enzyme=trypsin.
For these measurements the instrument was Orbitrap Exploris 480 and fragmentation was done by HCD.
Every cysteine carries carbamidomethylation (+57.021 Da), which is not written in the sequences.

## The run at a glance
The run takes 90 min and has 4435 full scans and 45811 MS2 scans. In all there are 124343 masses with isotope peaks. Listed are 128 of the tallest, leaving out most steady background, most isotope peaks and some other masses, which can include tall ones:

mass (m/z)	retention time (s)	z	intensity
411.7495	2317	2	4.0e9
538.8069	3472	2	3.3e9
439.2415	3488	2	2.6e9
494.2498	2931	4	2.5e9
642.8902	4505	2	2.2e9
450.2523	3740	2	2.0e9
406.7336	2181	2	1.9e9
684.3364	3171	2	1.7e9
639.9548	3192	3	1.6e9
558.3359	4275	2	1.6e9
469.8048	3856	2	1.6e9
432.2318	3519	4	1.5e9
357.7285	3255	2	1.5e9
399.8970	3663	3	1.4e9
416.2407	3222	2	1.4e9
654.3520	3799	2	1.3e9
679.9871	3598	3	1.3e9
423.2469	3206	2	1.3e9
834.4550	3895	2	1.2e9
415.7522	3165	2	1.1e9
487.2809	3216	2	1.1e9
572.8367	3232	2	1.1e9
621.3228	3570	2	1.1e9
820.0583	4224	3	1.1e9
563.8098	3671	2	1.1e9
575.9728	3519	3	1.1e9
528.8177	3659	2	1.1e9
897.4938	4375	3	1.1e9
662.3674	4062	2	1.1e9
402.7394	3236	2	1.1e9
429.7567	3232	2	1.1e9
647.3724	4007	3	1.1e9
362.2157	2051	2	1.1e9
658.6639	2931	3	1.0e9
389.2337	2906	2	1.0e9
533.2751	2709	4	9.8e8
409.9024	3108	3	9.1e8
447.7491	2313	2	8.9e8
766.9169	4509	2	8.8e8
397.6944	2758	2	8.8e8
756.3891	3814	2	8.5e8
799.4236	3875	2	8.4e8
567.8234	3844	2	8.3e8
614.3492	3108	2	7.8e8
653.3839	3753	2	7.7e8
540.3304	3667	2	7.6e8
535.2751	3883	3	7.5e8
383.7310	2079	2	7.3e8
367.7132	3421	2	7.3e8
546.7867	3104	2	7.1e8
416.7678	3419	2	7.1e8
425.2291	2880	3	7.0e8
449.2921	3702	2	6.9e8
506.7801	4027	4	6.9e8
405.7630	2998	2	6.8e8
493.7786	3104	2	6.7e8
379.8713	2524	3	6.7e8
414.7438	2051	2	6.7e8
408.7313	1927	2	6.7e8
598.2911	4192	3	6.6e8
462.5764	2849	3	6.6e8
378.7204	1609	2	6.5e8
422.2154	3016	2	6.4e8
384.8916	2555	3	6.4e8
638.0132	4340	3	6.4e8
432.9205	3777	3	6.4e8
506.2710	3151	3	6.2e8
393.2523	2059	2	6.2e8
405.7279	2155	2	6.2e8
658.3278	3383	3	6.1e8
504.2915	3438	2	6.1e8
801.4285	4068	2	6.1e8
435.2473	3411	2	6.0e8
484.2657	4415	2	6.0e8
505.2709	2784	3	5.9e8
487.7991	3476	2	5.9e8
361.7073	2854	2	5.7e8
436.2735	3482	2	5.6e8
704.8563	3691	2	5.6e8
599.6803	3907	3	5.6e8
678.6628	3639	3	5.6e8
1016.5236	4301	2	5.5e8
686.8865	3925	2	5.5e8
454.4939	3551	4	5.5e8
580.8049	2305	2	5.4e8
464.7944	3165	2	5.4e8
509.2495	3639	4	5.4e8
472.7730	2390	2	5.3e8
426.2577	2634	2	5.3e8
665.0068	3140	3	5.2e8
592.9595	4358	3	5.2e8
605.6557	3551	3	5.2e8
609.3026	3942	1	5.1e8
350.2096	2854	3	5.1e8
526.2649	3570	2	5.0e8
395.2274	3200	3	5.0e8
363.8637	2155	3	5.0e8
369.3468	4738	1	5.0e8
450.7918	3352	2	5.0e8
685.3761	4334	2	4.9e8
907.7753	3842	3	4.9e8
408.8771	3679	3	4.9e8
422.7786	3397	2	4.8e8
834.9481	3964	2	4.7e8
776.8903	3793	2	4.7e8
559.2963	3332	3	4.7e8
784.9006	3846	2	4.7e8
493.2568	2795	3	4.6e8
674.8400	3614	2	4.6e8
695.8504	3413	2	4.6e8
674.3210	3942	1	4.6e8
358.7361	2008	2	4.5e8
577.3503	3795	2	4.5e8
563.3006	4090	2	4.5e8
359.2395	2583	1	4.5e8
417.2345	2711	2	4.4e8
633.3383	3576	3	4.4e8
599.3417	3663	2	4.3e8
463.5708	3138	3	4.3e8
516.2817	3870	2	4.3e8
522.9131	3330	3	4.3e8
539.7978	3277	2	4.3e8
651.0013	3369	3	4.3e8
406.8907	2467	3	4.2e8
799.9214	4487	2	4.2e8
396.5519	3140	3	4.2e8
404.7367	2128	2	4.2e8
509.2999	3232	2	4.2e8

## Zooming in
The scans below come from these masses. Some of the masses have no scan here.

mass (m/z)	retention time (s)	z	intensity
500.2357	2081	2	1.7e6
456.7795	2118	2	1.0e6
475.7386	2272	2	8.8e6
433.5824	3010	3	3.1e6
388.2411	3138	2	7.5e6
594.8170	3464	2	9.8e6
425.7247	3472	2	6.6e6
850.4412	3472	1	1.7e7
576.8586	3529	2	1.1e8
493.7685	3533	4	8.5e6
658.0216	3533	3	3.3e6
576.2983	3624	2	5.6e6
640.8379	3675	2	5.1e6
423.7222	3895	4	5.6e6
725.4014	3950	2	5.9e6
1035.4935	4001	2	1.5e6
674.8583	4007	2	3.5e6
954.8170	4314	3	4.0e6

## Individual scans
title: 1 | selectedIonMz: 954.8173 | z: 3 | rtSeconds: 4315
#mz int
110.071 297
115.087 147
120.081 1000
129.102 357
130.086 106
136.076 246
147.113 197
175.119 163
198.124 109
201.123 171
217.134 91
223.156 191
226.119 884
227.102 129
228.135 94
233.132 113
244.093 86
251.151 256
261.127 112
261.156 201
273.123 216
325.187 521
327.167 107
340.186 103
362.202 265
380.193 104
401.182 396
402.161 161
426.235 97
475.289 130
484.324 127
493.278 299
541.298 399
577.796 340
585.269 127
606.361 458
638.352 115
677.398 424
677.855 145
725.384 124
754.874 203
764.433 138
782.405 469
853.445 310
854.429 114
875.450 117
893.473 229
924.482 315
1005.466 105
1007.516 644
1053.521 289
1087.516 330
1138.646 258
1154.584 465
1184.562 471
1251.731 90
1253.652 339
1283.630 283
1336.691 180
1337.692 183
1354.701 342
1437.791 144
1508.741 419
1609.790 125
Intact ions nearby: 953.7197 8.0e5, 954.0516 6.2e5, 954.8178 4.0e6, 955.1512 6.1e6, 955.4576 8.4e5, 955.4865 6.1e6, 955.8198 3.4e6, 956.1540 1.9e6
Explained peaks: 147.113 (y1) | 261.156 (y2) | 362.202 (y3) | 475.289 (y4) | 638.352 (y5) | 725.384 (y6) | 782.405 (y7) | 853.445 (y8) | 924.482 (y9) | 1053.521 (y10) | 1184.562 (y11) | 1283.630 (y12) | 1508.741 (y14) | 754.874 (y14 2+) | 1609.790 (y15) | 251.151 (b2) | 380.193 (b3) | 493.278 (b4) | 606.361 (b5) | 677.398 (b6) | 764.433 (b7) | 893.473 (b8) | 1007.516 (b9) | 1154.584 (b10) | 577.796 (b10 2+) | 1253.652 (b11) | 1354.701 (b12) | 677.855 (b12 2+) | 129.102 (y1-H2O) | 130.086 (y1-NH3) | 1336.691 (b12-H2O) | 223.156 (a2) | 198.124 (PQ-CO internal) | 201.123 (VT internal) | 226.119 (PQ internal) | 228.135 (QV internal) | 244.093 (EN internal) | 325.187 (PQV internal) | 327.167 (TPQ internal) | 402.161 (ASEN internal) | 426.235 (VTPQ internal) | 585.269 (PQVME internal) | 110.071 (imm(H)) | 120.081 (imm(F)) | 136.076 (imm(Y)) | 1337.692 (b12-H2O M+1)
Best hit: HIELIASENFVTPQVMEAAGSYLTNK
Match confidence: very high, 99%
Other candidates: none close

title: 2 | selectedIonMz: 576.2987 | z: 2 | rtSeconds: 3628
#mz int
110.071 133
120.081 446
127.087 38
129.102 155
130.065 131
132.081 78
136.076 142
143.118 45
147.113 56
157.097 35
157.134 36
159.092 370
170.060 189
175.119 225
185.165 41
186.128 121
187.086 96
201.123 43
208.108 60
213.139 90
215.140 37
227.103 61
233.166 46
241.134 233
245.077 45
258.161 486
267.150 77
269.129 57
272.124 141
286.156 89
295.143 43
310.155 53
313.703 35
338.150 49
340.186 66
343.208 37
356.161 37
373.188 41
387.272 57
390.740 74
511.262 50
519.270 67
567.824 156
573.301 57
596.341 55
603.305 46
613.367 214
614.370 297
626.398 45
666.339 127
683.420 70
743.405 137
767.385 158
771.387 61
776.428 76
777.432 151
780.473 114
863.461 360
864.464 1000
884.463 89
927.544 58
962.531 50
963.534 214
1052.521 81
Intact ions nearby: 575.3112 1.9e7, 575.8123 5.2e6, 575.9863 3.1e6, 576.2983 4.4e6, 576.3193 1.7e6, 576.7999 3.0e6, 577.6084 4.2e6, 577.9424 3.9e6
Explained peaks: 175.119 (y1) | 519.270 (y4) | 666.339 (y5) | 767.385 (y6) | 1052.521 (y9) | 157.097 (b2) | 272.124 (b3) | 129.102 (a2) | 120.081 (imm(F))
Best hit: VGDLTFAICR
Match confidence: very high, 99%
Other candidates: none close
Apparently also in the isolation window: QPFPGPGLAIR (2+), giving 373.188 (b3) | 626.398 (y6) | 683.420 (y7) | 780.473 (y8) | 927.544 (y9)

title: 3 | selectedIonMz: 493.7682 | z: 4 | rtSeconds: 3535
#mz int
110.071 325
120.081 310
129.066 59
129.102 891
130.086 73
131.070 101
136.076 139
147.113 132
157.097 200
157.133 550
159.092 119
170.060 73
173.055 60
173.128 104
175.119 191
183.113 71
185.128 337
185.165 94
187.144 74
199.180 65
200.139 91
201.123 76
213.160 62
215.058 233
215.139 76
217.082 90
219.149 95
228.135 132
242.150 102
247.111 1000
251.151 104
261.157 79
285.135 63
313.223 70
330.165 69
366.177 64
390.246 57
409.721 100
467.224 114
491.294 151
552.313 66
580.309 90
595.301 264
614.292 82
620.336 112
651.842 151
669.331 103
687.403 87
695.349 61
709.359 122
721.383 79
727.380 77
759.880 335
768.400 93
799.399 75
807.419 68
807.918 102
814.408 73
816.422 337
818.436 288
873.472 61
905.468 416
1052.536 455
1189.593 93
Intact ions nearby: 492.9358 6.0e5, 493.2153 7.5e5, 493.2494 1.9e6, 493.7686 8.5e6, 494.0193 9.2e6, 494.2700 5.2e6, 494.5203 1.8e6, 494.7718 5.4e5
Explained peaks: 175.119 (y1) | 390.246 (y3) | 491.294 (y4) | 620.336 (y5) | 721.383 (y6) | 818.436 (y7) | 409.721 (y7 2+) | 905.468 (y8) | 1052.536 (y9) | 1189.593 (y10) | 595.301 (y10 2+) | 651.842 (y11 2+) | 709.359 (y12 2+) | 759.880 (y13 2+) | 816.422 (y14 2+) | 185.128 (b2) | 242.150 (b3) | 807.419 (y14-H2O 2+) | 157.133 (a2) | 129.066 (AG internal) | 129.102 (GV-CO internal) | 157.097 (GV internal) | 185.165 (VL-CO internal) | 187.144 (LT-CO internal) | 213.160 (VL internal) | 215.139 (LT internal) | 217.082 (TD internal) | 228.135 (AGV internal) | 251.151 (LH internal) | 285.135 (HF internal) | 330.165 (LTD internal) | 366.177 (DLH internal) | 467.224 (TDLH internal) | 110.071 (imm(H)) | 120.081 (imm(F)) | 807.918 (y14-H2O 2+ M+1)
Best hit: LAGVLTDLHFSPTETSKR
Match confidence: very high, 99%
Other candidates: none close

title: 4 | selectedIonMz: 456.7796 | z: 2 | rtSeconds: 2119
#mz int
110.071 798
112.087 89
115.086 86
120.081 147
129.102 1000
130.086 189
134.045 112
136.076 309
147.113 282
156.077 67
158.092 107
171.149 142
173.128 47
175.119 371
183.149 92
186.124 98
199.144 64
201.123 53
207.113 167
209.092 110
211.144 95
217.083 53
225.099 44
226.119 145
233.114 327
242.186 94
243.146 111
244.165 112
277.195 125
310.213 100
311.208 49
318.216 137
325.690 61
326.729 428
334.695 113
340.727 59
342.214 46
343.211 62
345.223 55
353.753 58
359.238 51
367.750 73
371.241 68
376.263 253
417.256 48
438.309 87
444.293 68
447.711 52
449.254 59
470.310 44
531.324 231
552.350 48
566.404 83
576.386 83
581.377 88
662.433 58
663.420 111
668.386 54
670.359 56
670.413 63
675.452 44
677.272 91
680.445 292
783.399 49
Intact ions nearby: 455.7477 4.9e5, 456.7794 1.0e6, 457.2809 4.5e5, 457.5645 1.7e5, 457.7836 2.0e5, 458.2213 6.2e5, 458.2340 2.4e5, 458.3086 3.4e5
Explained peaks: 134.045 (y1) | 233.114 (y2) | 670.413 (y6) | 243.146 (b2) | 371.241 (b3) | 581.377 (b5) | 680.445 (b6) | 340.727 (b6 2+) | 226.119 (b2-NH3) | 662.433 (b6-H2O) | 663.420 (b6-NH3)
Best hit: NKKPIVVD
Match confidence: high, 95%
Other candidates: none close

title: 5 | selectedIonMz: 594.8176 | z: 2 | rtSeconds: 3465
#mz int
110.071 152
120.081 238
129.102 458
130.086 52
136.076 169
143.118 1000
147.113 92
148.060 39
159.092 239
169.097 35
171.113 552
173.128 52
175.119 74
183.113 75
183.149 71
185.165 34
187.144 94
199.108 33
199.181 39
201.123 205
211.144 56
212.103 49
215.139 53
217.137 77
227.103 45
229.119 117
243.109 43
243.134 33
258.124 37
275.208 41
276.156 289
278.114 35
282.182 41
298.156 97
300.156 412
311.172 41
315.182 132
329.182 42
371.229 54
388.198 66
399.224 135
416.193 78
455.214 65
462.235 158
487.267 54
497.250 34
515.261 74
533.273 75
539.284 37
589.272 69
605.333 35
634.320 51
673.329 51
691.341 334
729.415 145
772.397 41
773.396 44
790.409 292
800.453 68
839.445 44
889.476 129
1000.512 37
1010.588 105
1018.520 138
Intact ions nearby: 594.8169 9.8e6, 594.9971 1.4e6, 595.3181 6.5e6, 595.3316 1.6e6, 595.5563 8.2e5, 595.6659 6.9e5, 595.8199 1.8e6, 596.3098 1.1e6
Explained peaks: 148.060 (y1) | 276.156 (y2) | 462.235 (y3) | 533.273 (y4) | 634.320 (y5) | 691.341 (y6) | 790.409 (y7) | 889.476 (y8) | 1018.520 (y9) | 171.113 (b2) | 300.156 (b3) | 399.224 (b4) | 515.261 (y4-H2O) | 673.329 (y6-H2O) | 772.397 (y7-H2O) | 1000.512 (y9-H2O) | 143.118 (a2) | 371.229 (a4) | 201.123 (EV-CO internal) | 215.139 (IE-CO internal) | 229.119 (EV internal) | 243.134 (IE internal) | 258.124 (AW internal) | 315.182 (WK internal) | 329.182 (VGTA internal) | 416.193 (GTAW internal) | 487.267 (TAWK internal) | 159.092 (imm(W))
Best hit: GIEVVGTAWKE
Match confidence: very high, 99%
Other candidates: none close

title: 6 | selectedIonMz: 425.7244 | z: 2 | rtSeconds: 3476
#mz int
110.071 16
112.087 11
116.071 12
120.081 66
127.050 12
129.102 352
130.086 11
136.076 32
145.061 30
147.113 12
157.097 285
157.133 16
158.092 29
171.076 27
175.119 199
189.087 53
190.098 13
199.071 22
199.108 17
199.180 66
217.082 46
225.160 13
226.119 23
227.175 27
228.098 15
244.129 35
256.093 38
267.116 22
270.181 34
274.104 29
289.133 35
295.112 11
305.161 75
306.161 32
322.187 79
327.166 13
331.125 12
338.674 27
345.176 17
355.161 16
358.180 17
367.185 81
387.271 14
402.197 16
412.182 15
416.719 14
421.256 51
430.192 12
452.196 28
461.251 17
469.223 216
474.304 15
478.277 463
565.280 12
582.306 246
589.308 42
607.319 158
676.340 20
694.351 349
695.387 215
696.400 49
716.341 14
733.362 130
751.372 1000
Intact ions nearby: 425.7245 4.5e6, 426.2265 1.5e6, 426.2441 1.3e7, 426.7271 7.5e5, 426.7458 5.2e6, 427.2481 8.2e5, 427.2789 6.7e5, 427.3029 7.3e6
Explained peaks: 175.119 (y1) | 322.187 (y2) | 421.256 (y3) | 478.277 (y4) | 607.319 (y5) | 694.351 (y6) | 751.372 (y7) | 157.097 (b2) | 244.129 (b3) | 430.192 (b5) | 158.092 (y1-NH3) | 305.161 (y2-NH3) | 461.251 (y4-NH3) | 589.308 (y5-H2O) | 338.674 (y6-H2O 2+) | 733.362 (y7-H2O) | 367.185 (y7-H2O 2+) | 226.119 (b3-H2O) | 355.161 (b4-H2O) | 412.182 (b5-H2O) | 129.102 (a2) | 402.197 (a5) | 416.719 (p-H2O 2+) | 127.050 (GS-H2O internal) | 145.061 (GS internal) | 189.087 (SE-CO internal) | 199.071 (SE-H2O internal) | 217.082 (SE internal) | 256.093 (GSE-H2O internal) | 274.104 (GSE internal) | 331.125 (GSEG internal) | 112.087 (imm(R-NH3)) | 120.081 (imm(F))
Best hit: VGSEGVFR
Match confidence: very high, 99%
Other candidates: none close

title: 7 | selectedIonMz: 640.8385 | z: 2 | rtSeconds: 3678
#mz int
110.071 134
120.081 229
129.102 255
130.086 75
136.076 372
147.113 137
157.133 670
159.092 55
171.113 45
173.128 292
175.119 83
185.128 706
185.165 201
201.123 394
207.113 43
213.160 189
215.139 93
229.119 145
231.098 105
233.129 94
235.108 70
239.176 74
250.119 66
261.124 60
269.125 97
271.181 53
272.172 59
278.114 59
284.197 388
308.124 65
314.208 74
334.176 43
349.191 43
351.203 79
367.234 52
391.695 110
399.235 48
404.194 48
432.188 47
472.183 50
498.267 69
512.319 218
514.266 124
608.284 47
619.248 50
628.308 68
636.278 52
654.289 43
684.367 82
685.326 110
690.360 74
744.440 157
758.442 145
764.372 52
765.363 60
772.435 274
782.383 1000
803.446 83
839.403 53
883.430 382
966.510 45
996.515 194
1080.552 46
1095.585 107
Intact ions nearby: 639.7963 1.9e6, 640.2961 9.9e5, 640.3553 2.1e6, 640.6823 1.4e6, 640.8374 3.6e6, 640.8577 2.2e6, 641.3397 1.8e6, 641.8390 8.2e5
Explained peaks: 147.113 (y1) | 349.191 (y3) | 690.360 (y6) | 803.446 (y7) | 966.510 (y8) | 1080.552 (y9) | 201.123 (b2) | 129.102 (y1-H2O) | 130.086 (y1-NH3) | 173.128 (a2) | 136.076 (imm(Y))
Best hit: SLNYLNNIMAK
Match confidence: very high, 99%
Other candidates: none close
Apparently also in the isolation window: AIVLTPGNYGFK (2+), giving 185.128 (b2) | 284.197 (b3) | 351.203 (y3) | 514.266 (y4) | 628.308 (y5) | 685.326 (y6) | 782.383 (y7) | 883.430 (y8) | 996.515 (y9) | 1095.585 (y10)

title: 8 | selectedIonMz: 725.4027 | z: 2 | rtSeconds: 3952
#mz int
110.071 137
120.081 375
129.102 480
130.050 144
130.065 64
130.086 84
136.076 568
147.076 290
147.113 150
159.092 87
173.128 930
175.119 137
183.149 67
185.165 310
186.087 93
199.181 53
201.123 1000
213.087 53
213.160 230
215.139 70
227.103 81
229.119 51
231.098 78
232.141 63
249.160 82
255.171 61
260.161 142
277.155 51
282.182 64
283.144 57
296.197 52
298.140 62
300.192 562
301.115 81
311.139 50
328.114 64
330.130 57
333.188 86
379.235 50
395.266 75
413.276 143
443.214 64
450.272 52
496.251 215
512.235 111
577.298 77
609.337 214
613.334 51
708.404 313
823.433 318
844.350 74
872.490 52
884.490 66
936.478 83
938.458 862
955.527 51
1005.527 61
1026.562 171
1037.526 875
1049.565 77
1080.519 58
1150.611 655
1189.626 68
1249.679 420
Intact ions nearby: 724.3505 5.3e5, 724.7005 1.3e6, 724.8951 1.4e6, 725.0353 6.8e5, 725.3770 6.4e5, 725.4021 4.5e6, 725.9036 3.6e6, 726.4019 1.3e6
Explained peaks: 175.119 (y1) | 232.141 (y2) | 333.188 (y3) | 496.251 (y4) | 609.337 (y5) | 708.404 (y6) | 823.433 (y7) | 938.458 (y8) | 1037.526 (y9) | 1150.611 (y10) | 1249.679 (y11) | 201.123 (b2) | 300.192 (b3) | 413.276 (b4) | 282.182 (b3-H2O) | 395.266 (b4-H2O) | 173.128 (a2) | 185.165 (VL-CO internal) | 213.160 (VL internal) | 249.160 (LY-CO internal) | 277.155 (LY internal) | 330.130 (VDD internal) | 443.214 (LVDD internal) | 136.076 (imm(Y))
Best hit: TVVLVDDVLYTGR
Match confidence: very high, 99%
Other candidates: none close

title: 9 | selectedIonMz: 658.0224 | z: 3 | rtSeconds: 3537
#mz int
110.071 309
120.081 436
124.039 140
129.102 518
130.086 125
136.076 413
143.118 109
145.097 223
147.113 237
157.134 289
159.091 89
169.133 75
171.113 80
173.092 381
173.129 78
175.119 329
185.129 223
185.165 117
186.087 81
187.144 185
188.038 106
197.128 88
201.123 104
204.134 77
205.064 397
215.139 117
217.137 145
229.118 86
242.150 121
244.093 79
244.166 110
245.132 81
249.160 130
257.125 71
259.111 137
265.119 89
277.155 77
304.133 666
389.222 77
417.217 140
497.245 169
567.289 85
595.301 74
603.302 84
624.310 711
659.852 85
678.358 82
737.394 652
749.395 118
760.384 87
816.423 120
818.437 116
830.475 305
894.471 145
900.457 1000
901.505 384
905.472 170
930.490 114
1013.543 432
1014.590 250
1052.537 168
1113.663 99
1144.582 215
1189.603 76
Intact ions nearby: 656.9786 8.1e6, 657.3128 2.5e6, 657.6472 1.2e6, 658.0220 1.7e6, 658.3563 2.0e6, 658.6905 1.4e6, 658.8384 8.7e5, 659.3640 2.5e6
Same neutral mass as scan 3, at another charge and at about the same time. The peaks in common include scan 3's b3, y1, y7, y8, y9, y10, y10 2+ and y14 2+.
Explained peaks: 175.119 (y1) | 818.437 (y7) | 905.472 (y8) | 1052.537 (y9) | 1189.603 (y10) | 595.301 (y10 2+) | 816.423 (y14 2+) | 894.471 (y16 2+) | 185.129 (b2) | 242.150 (b3) | 157.134 (a2) | 110.071 (imm(H)) | 120.081 (imm(F))
Best hit: LAGVLTDLHFSPTETSKR
Match confidence: high, 90%
Other candidates: none close

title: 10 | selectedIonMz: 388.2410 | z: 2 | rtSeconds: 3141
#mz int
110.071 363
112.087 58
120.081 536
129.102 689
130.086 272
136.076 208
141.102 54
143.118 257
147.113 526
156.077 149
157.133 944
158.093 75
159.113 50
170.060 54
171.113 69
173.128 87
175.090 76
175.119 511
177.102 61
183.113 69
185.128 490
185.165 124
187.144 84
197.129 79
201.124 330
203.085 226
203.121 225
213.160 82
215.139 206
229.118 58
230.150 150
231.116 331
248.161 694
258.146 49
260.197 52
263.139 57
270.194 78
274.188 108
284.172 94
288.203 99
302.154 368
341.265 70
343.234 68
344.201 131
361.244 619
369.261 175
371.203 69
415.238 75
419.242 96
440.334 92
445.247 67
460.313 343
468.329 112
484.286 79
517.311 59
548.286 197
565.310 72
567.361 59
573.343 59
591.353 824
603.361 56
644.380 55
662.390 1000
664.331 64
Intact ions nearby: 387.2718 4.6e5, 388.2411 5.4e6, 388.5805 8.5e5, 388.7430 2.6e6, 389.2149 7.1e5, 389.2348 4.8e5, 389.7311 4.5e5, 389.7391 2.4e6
Explained peaks: 147.113 (y1) | 260.197 (y2) | 460.313 (y4) | 591.353 (y5) | 662.390 (y6) | 185.128 (b2) | 129.102 (y1-H2O) | 130.086 (y1-NH3) | 573.343 (y5-H2O) | 644.380 (y6-H2O) | 157.133 (a2) | 445.247 (MSLL internal)
Best hit: IAMSLLK
Match confidence: very high, 98%
Other candidates: none close

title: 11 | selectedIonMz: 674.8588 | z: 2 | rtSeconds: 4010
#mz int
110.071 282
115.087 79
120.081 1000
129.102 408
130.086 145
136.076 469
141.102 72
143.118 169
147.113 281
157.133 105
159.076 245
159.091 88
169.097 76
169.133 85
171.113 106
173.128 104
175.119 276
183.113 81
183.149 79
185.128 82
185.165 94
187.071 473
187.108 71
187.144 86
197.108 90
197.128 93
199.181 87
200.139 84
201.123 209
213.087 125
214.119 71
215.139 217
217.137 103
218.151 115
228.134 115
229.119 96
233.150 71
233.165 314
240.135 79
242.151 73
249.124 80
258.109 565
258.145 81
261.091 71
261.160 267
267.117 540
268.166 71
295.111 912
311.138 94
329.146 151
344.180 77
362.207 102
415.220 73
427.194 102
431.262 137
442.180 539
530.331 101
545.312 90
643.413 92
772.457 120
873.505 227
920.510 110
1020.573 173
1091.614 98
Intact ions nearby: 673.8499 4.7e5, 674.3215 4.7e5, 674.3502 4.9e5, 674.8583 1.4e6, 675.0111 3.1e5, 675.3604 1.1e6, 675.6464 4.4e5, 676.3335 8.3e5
Explained peaks: 147.113 (y1) | 218.151 (y2) | 431.262 (y4) | 530.331 (y5) | 643.413 (y6) | 772.457 (y7) | 873.505 (y8) | 1020.573 (y9) | 1091.614 (y10) | 187.071 (b2) | 258.109 (b3) | 329.146 (b4) | 129.102 (y1-H2O) | 130.086 (y1-NH3) | 200.139 (y2-H2O) | 201.123 (y2-NH3) | 311.138 (b4-H2O) | 159.076 (a2) | 214.119 (AAA internal) | 344.180 (TEL internal) | 120.081 (imm(F))
Best hit: DAAAFTELVNVAK
Match confidence: very high, 99%
Other candidates: none close

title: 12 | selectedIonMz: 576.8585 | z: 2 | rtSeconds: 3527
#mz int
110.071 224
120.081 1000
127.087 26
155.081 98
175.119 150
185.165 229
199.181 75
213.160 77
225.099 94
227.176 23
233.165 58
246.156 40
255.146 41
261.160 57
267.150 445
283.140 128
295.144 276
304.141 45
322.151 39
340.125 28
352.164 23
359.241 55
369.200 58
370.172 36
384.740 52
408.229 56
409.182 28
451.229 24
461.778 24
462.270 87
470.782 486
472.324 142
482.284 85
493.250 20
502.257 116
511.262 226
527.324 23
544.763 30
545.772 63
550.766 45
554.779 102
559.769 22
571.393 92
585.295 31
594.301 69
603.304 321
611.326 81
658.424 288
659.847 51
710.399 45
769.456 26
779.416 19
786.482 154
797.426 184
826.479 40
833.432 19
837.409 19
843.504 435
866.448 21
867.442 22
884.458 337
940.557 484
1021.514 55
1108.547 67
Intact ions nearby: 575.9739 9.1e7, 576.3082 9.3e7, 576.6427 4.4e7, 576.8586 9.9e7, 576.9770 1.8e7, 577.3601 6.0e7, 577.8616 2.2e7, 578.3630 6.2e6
Explained peaks: 175.119 (y1) | 246.156 (y2) | 359.241 (y3) | 472.324 (y4) | 571.393 (y5) | 658.424 (y6) | 786.482 (y7) | 843.504 (y8) | 940.557 (y9) | 470.782 (y9 2+) | 527.324 (y10 2+) | 213.160 (b2) | 769.456 (y7-NH3) | 384.740 (y7-H2O 2+) | 826.479 (y8-NH3) | 461.778 (y9-H2O 2+) | 462.270 (y9-NH3 2+) | 185.165 (a2) | 283.140 (PGQ internal) | 370.172 (PGQS internal)
Best hit: VLPGQSVLLAR
Match confidence: very high, 99%
Other candidates: none close

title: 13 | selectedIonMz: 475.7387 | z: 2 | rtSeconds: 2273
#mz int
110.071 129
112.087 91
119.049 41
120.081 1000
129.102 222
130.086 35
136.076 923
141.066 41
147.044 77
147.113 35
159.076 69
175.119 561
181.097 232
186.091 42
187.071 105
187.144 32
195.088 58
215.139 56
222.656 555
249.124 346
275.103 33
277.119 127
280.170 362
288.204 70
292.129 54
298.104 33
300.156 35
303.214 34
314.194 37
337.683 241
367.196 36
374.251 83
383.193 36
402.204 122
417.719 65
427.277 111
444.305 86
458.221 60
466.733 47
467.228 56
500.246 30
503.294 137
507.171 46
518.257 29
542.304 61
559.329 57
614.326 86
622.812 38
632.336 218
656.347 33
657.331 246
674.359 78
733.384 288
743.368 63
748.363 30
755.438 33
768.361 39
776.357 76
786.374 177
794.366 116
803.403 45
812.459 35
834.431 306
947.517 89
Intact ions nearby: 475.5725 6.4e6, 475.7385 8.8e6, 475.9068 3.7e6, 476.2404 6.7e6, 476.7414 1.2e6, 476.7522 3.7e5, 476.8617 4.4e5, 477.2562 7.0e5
Explained peaks: 175.119 (y1) | 444.305 (y3) | 559.329 (y4) | 280.170 (y4 2+) | 674.359 (y5) | 337.683 (y5 2+) | 803.403 (y6) | 402.204 (y6 2+) | 277.119 (b2) | 507.171 (b4) | 776.357 (b6) | 314.194 (y2-NH3) | 427.277 (y3-NH3) | 542.304 (y4-NH3) | 656.347 (y5-H2O) | 657.331 (y5-NH3) | 786.374 (y6-NH3) | 249.124 (a2) | 748.363 (a6) | 466.733 (p-H2O 2+) | 467.228 (p-NH3 2+) | 500.246 (DDIR internal) | 112.087 (imm(R-NH3)) | 120.081 (imm(F))
Best hit: FEDDIRR
Match confidence: very high, 99%
Other candidates: none close
Apparently also in the isolation window: YQGELTTEEAKR (3+), giving 292.129 (b2) | 303.214 (y2) | 374.251 (y3) | 503.294 (y4) | 632.336 (y5) | 733.384 (y6) | 834.431 (y7) | 947.517 (y8)

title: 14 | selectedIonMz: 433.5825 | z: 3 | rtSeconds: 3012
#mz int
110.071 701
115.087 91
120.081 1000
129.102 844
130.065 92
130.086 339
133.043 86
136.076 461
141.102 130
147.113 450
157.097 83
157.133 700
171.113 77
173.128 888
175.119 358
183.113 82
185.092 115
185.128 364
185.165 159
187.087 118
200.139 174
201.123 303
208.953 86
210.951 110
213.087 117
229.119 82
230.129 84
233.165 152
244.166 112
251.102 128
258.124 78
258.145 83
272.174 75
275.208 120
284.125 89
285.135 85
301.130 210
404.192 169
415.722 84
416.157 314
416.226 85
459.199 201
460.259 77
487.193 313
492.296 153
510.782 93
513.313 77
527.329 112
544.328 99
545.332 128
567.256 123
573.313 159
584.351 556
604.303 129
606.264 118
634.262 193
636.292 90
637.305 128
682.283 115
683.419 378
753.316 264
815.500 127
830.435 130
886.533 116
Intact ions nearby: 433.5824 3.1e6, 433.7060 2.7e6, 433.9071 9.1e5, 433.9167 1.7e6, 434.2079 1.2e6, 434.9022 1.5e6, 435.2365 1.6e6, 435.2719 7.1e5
Explained peaks: 147.113 (y1) | 275.208 (y2) | 815.500 (y7) | 886.533 (y8) | 492.296 (y9 2+) | 201.123 (b2) | 129.102 (y1-H2O) | 130.086 (y1-NH3) | 183.113 (b2-H2O) | 173.128 (a2)
Best hit: SIDPAAQDLIKK
Match confidence: very high, 99%
Other candidates: none close

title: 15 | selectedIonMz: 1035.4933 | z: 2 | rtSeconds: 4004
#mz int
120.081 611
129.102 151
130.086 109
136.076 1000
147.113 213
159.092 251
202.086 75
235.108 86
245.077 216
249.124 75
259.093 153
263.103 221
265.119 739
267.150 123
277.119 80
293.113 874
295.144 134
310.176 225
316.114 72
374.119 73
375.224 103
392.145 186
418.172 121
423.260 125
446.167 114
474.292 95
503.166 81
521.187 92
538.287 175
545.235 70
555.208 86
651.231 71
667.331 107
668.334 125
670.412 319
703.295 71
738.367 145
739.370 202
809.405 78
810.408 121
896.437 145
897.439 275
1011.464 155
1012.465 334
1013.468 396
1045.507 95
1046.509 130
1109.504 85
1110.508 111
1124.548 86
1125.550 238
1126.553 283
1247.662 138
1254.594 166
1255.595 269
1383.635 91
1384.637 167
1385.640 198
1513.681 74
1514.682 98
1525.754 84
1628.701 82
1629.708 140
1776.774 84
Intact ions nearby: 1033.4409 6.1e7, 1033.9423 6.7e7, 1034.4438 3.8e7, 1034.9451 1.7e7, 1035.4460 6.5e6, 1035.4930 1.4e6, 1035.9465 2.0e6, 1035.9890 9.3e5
Explained peaks: 147.113 (y1) | 375.224 (y3) | 474.292 (y4) | 670.412 (y6) | 1247.662 (y12) | 1525.754 (y14) | 446.167 (b4) | 545.235 (b5) | 129.102 (y1-H2O) | 130.086 (y1-NH3) | 897.439 (y16-NH3 2+) | 418.172 (a4) | 120.081 (imm(F)) | 136.076 (imm(Y)) | 159.092 (imm(W))
Best hit: SGDWVDYGSFTGQPVVLDK
Match confidence: high, 90%
Other candidates: none close

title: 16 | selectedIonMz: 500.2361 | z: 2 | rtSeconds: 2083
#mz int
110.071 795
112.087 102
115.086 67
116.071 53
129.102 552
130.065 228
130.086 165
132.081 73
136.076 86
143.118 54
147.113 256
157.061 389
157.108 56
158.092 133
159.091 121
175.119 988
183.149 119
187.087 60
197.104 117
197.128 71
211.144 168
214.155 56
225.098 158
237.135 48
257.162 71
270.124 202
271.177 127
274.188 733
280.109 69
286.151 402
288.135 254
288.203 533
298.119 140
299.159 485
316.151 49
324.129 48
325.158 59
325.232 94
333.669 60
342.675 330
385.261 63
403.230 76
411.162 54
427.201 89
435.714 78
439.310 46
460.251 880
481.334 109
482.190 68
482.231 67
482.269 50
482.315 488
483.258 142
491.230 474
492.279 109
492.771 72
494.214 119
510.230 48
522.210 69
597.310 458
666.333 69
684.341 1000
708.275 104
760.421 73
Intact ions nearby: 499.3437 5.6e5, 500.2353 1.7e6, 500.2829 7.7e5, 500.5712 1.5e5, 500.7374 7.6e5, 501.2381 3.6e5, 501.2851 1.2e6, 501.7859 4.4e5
Explained peaks: 175.119 (y1) | 274.188 (y2) | 403.230 (y3) | 460.251 (y4) | 597.310 (y5) | 299.159 (y5 2+) | 684.341 (y6) | 342.675 (y6 2+) | 435.714 (y7 2+) | 157.108 (y1-H2O) | 158.092 (y1-NH3) | 257.162 (y2-NH3) | 666.333 (y6-H2O) | 333.669 (y6-H2O 2+) | 427.201 (y7-NH3 2+) | 298.119 (b2-H2O) | 522.210 (b4-H2O) | 708.275 (b6-H2O) | 288.135 (a2) | 491.230 (p-H2O 2+) | 197.104 (SH-CO internal) | 225.098 (SH internal) | 324.129 (HGE internal) | 411.162 (SHGE internal) | 110.071 (imm(H)) | 112.087 (imm(R-NH3)) | 159.091 (imm(W))
Best hit: EWSHGEVR
Match confidence: very high, 99%
Other candidates: none close

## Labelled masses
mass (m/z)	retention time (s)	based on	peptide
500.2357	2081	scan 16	EWSHGEVR
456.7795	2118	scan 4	NKKPIVVD
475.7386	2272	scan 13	FEDDIRR
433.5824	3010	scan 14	SIDPAAQDLIKK
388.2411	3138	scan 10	IAMSLLK
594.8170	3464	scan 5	GIEVVGTAWKE
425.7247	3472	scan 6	VGSEGVFR
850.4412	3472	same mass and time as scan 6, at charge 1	VGSEGVFR
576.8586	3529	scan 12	VLPGQSVLLAR
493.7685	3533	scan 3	LAGVLTDLHFSPTETSKR
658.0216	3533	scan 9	LAGVLTDLHFSPTETSKR
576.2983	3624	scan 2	VGDLTFAICR
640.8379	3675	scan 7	SLNYLNNIMAK
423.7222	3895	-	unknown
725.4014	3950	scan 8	TVVLVDDVLYTGR
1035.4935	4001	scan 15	SGDWVDYGSFTGQPVVLDK
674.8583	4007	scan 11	DAAAFTELVNVAK
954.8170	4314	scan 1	HIELIASENFVTPQVMEAAGSYLTNK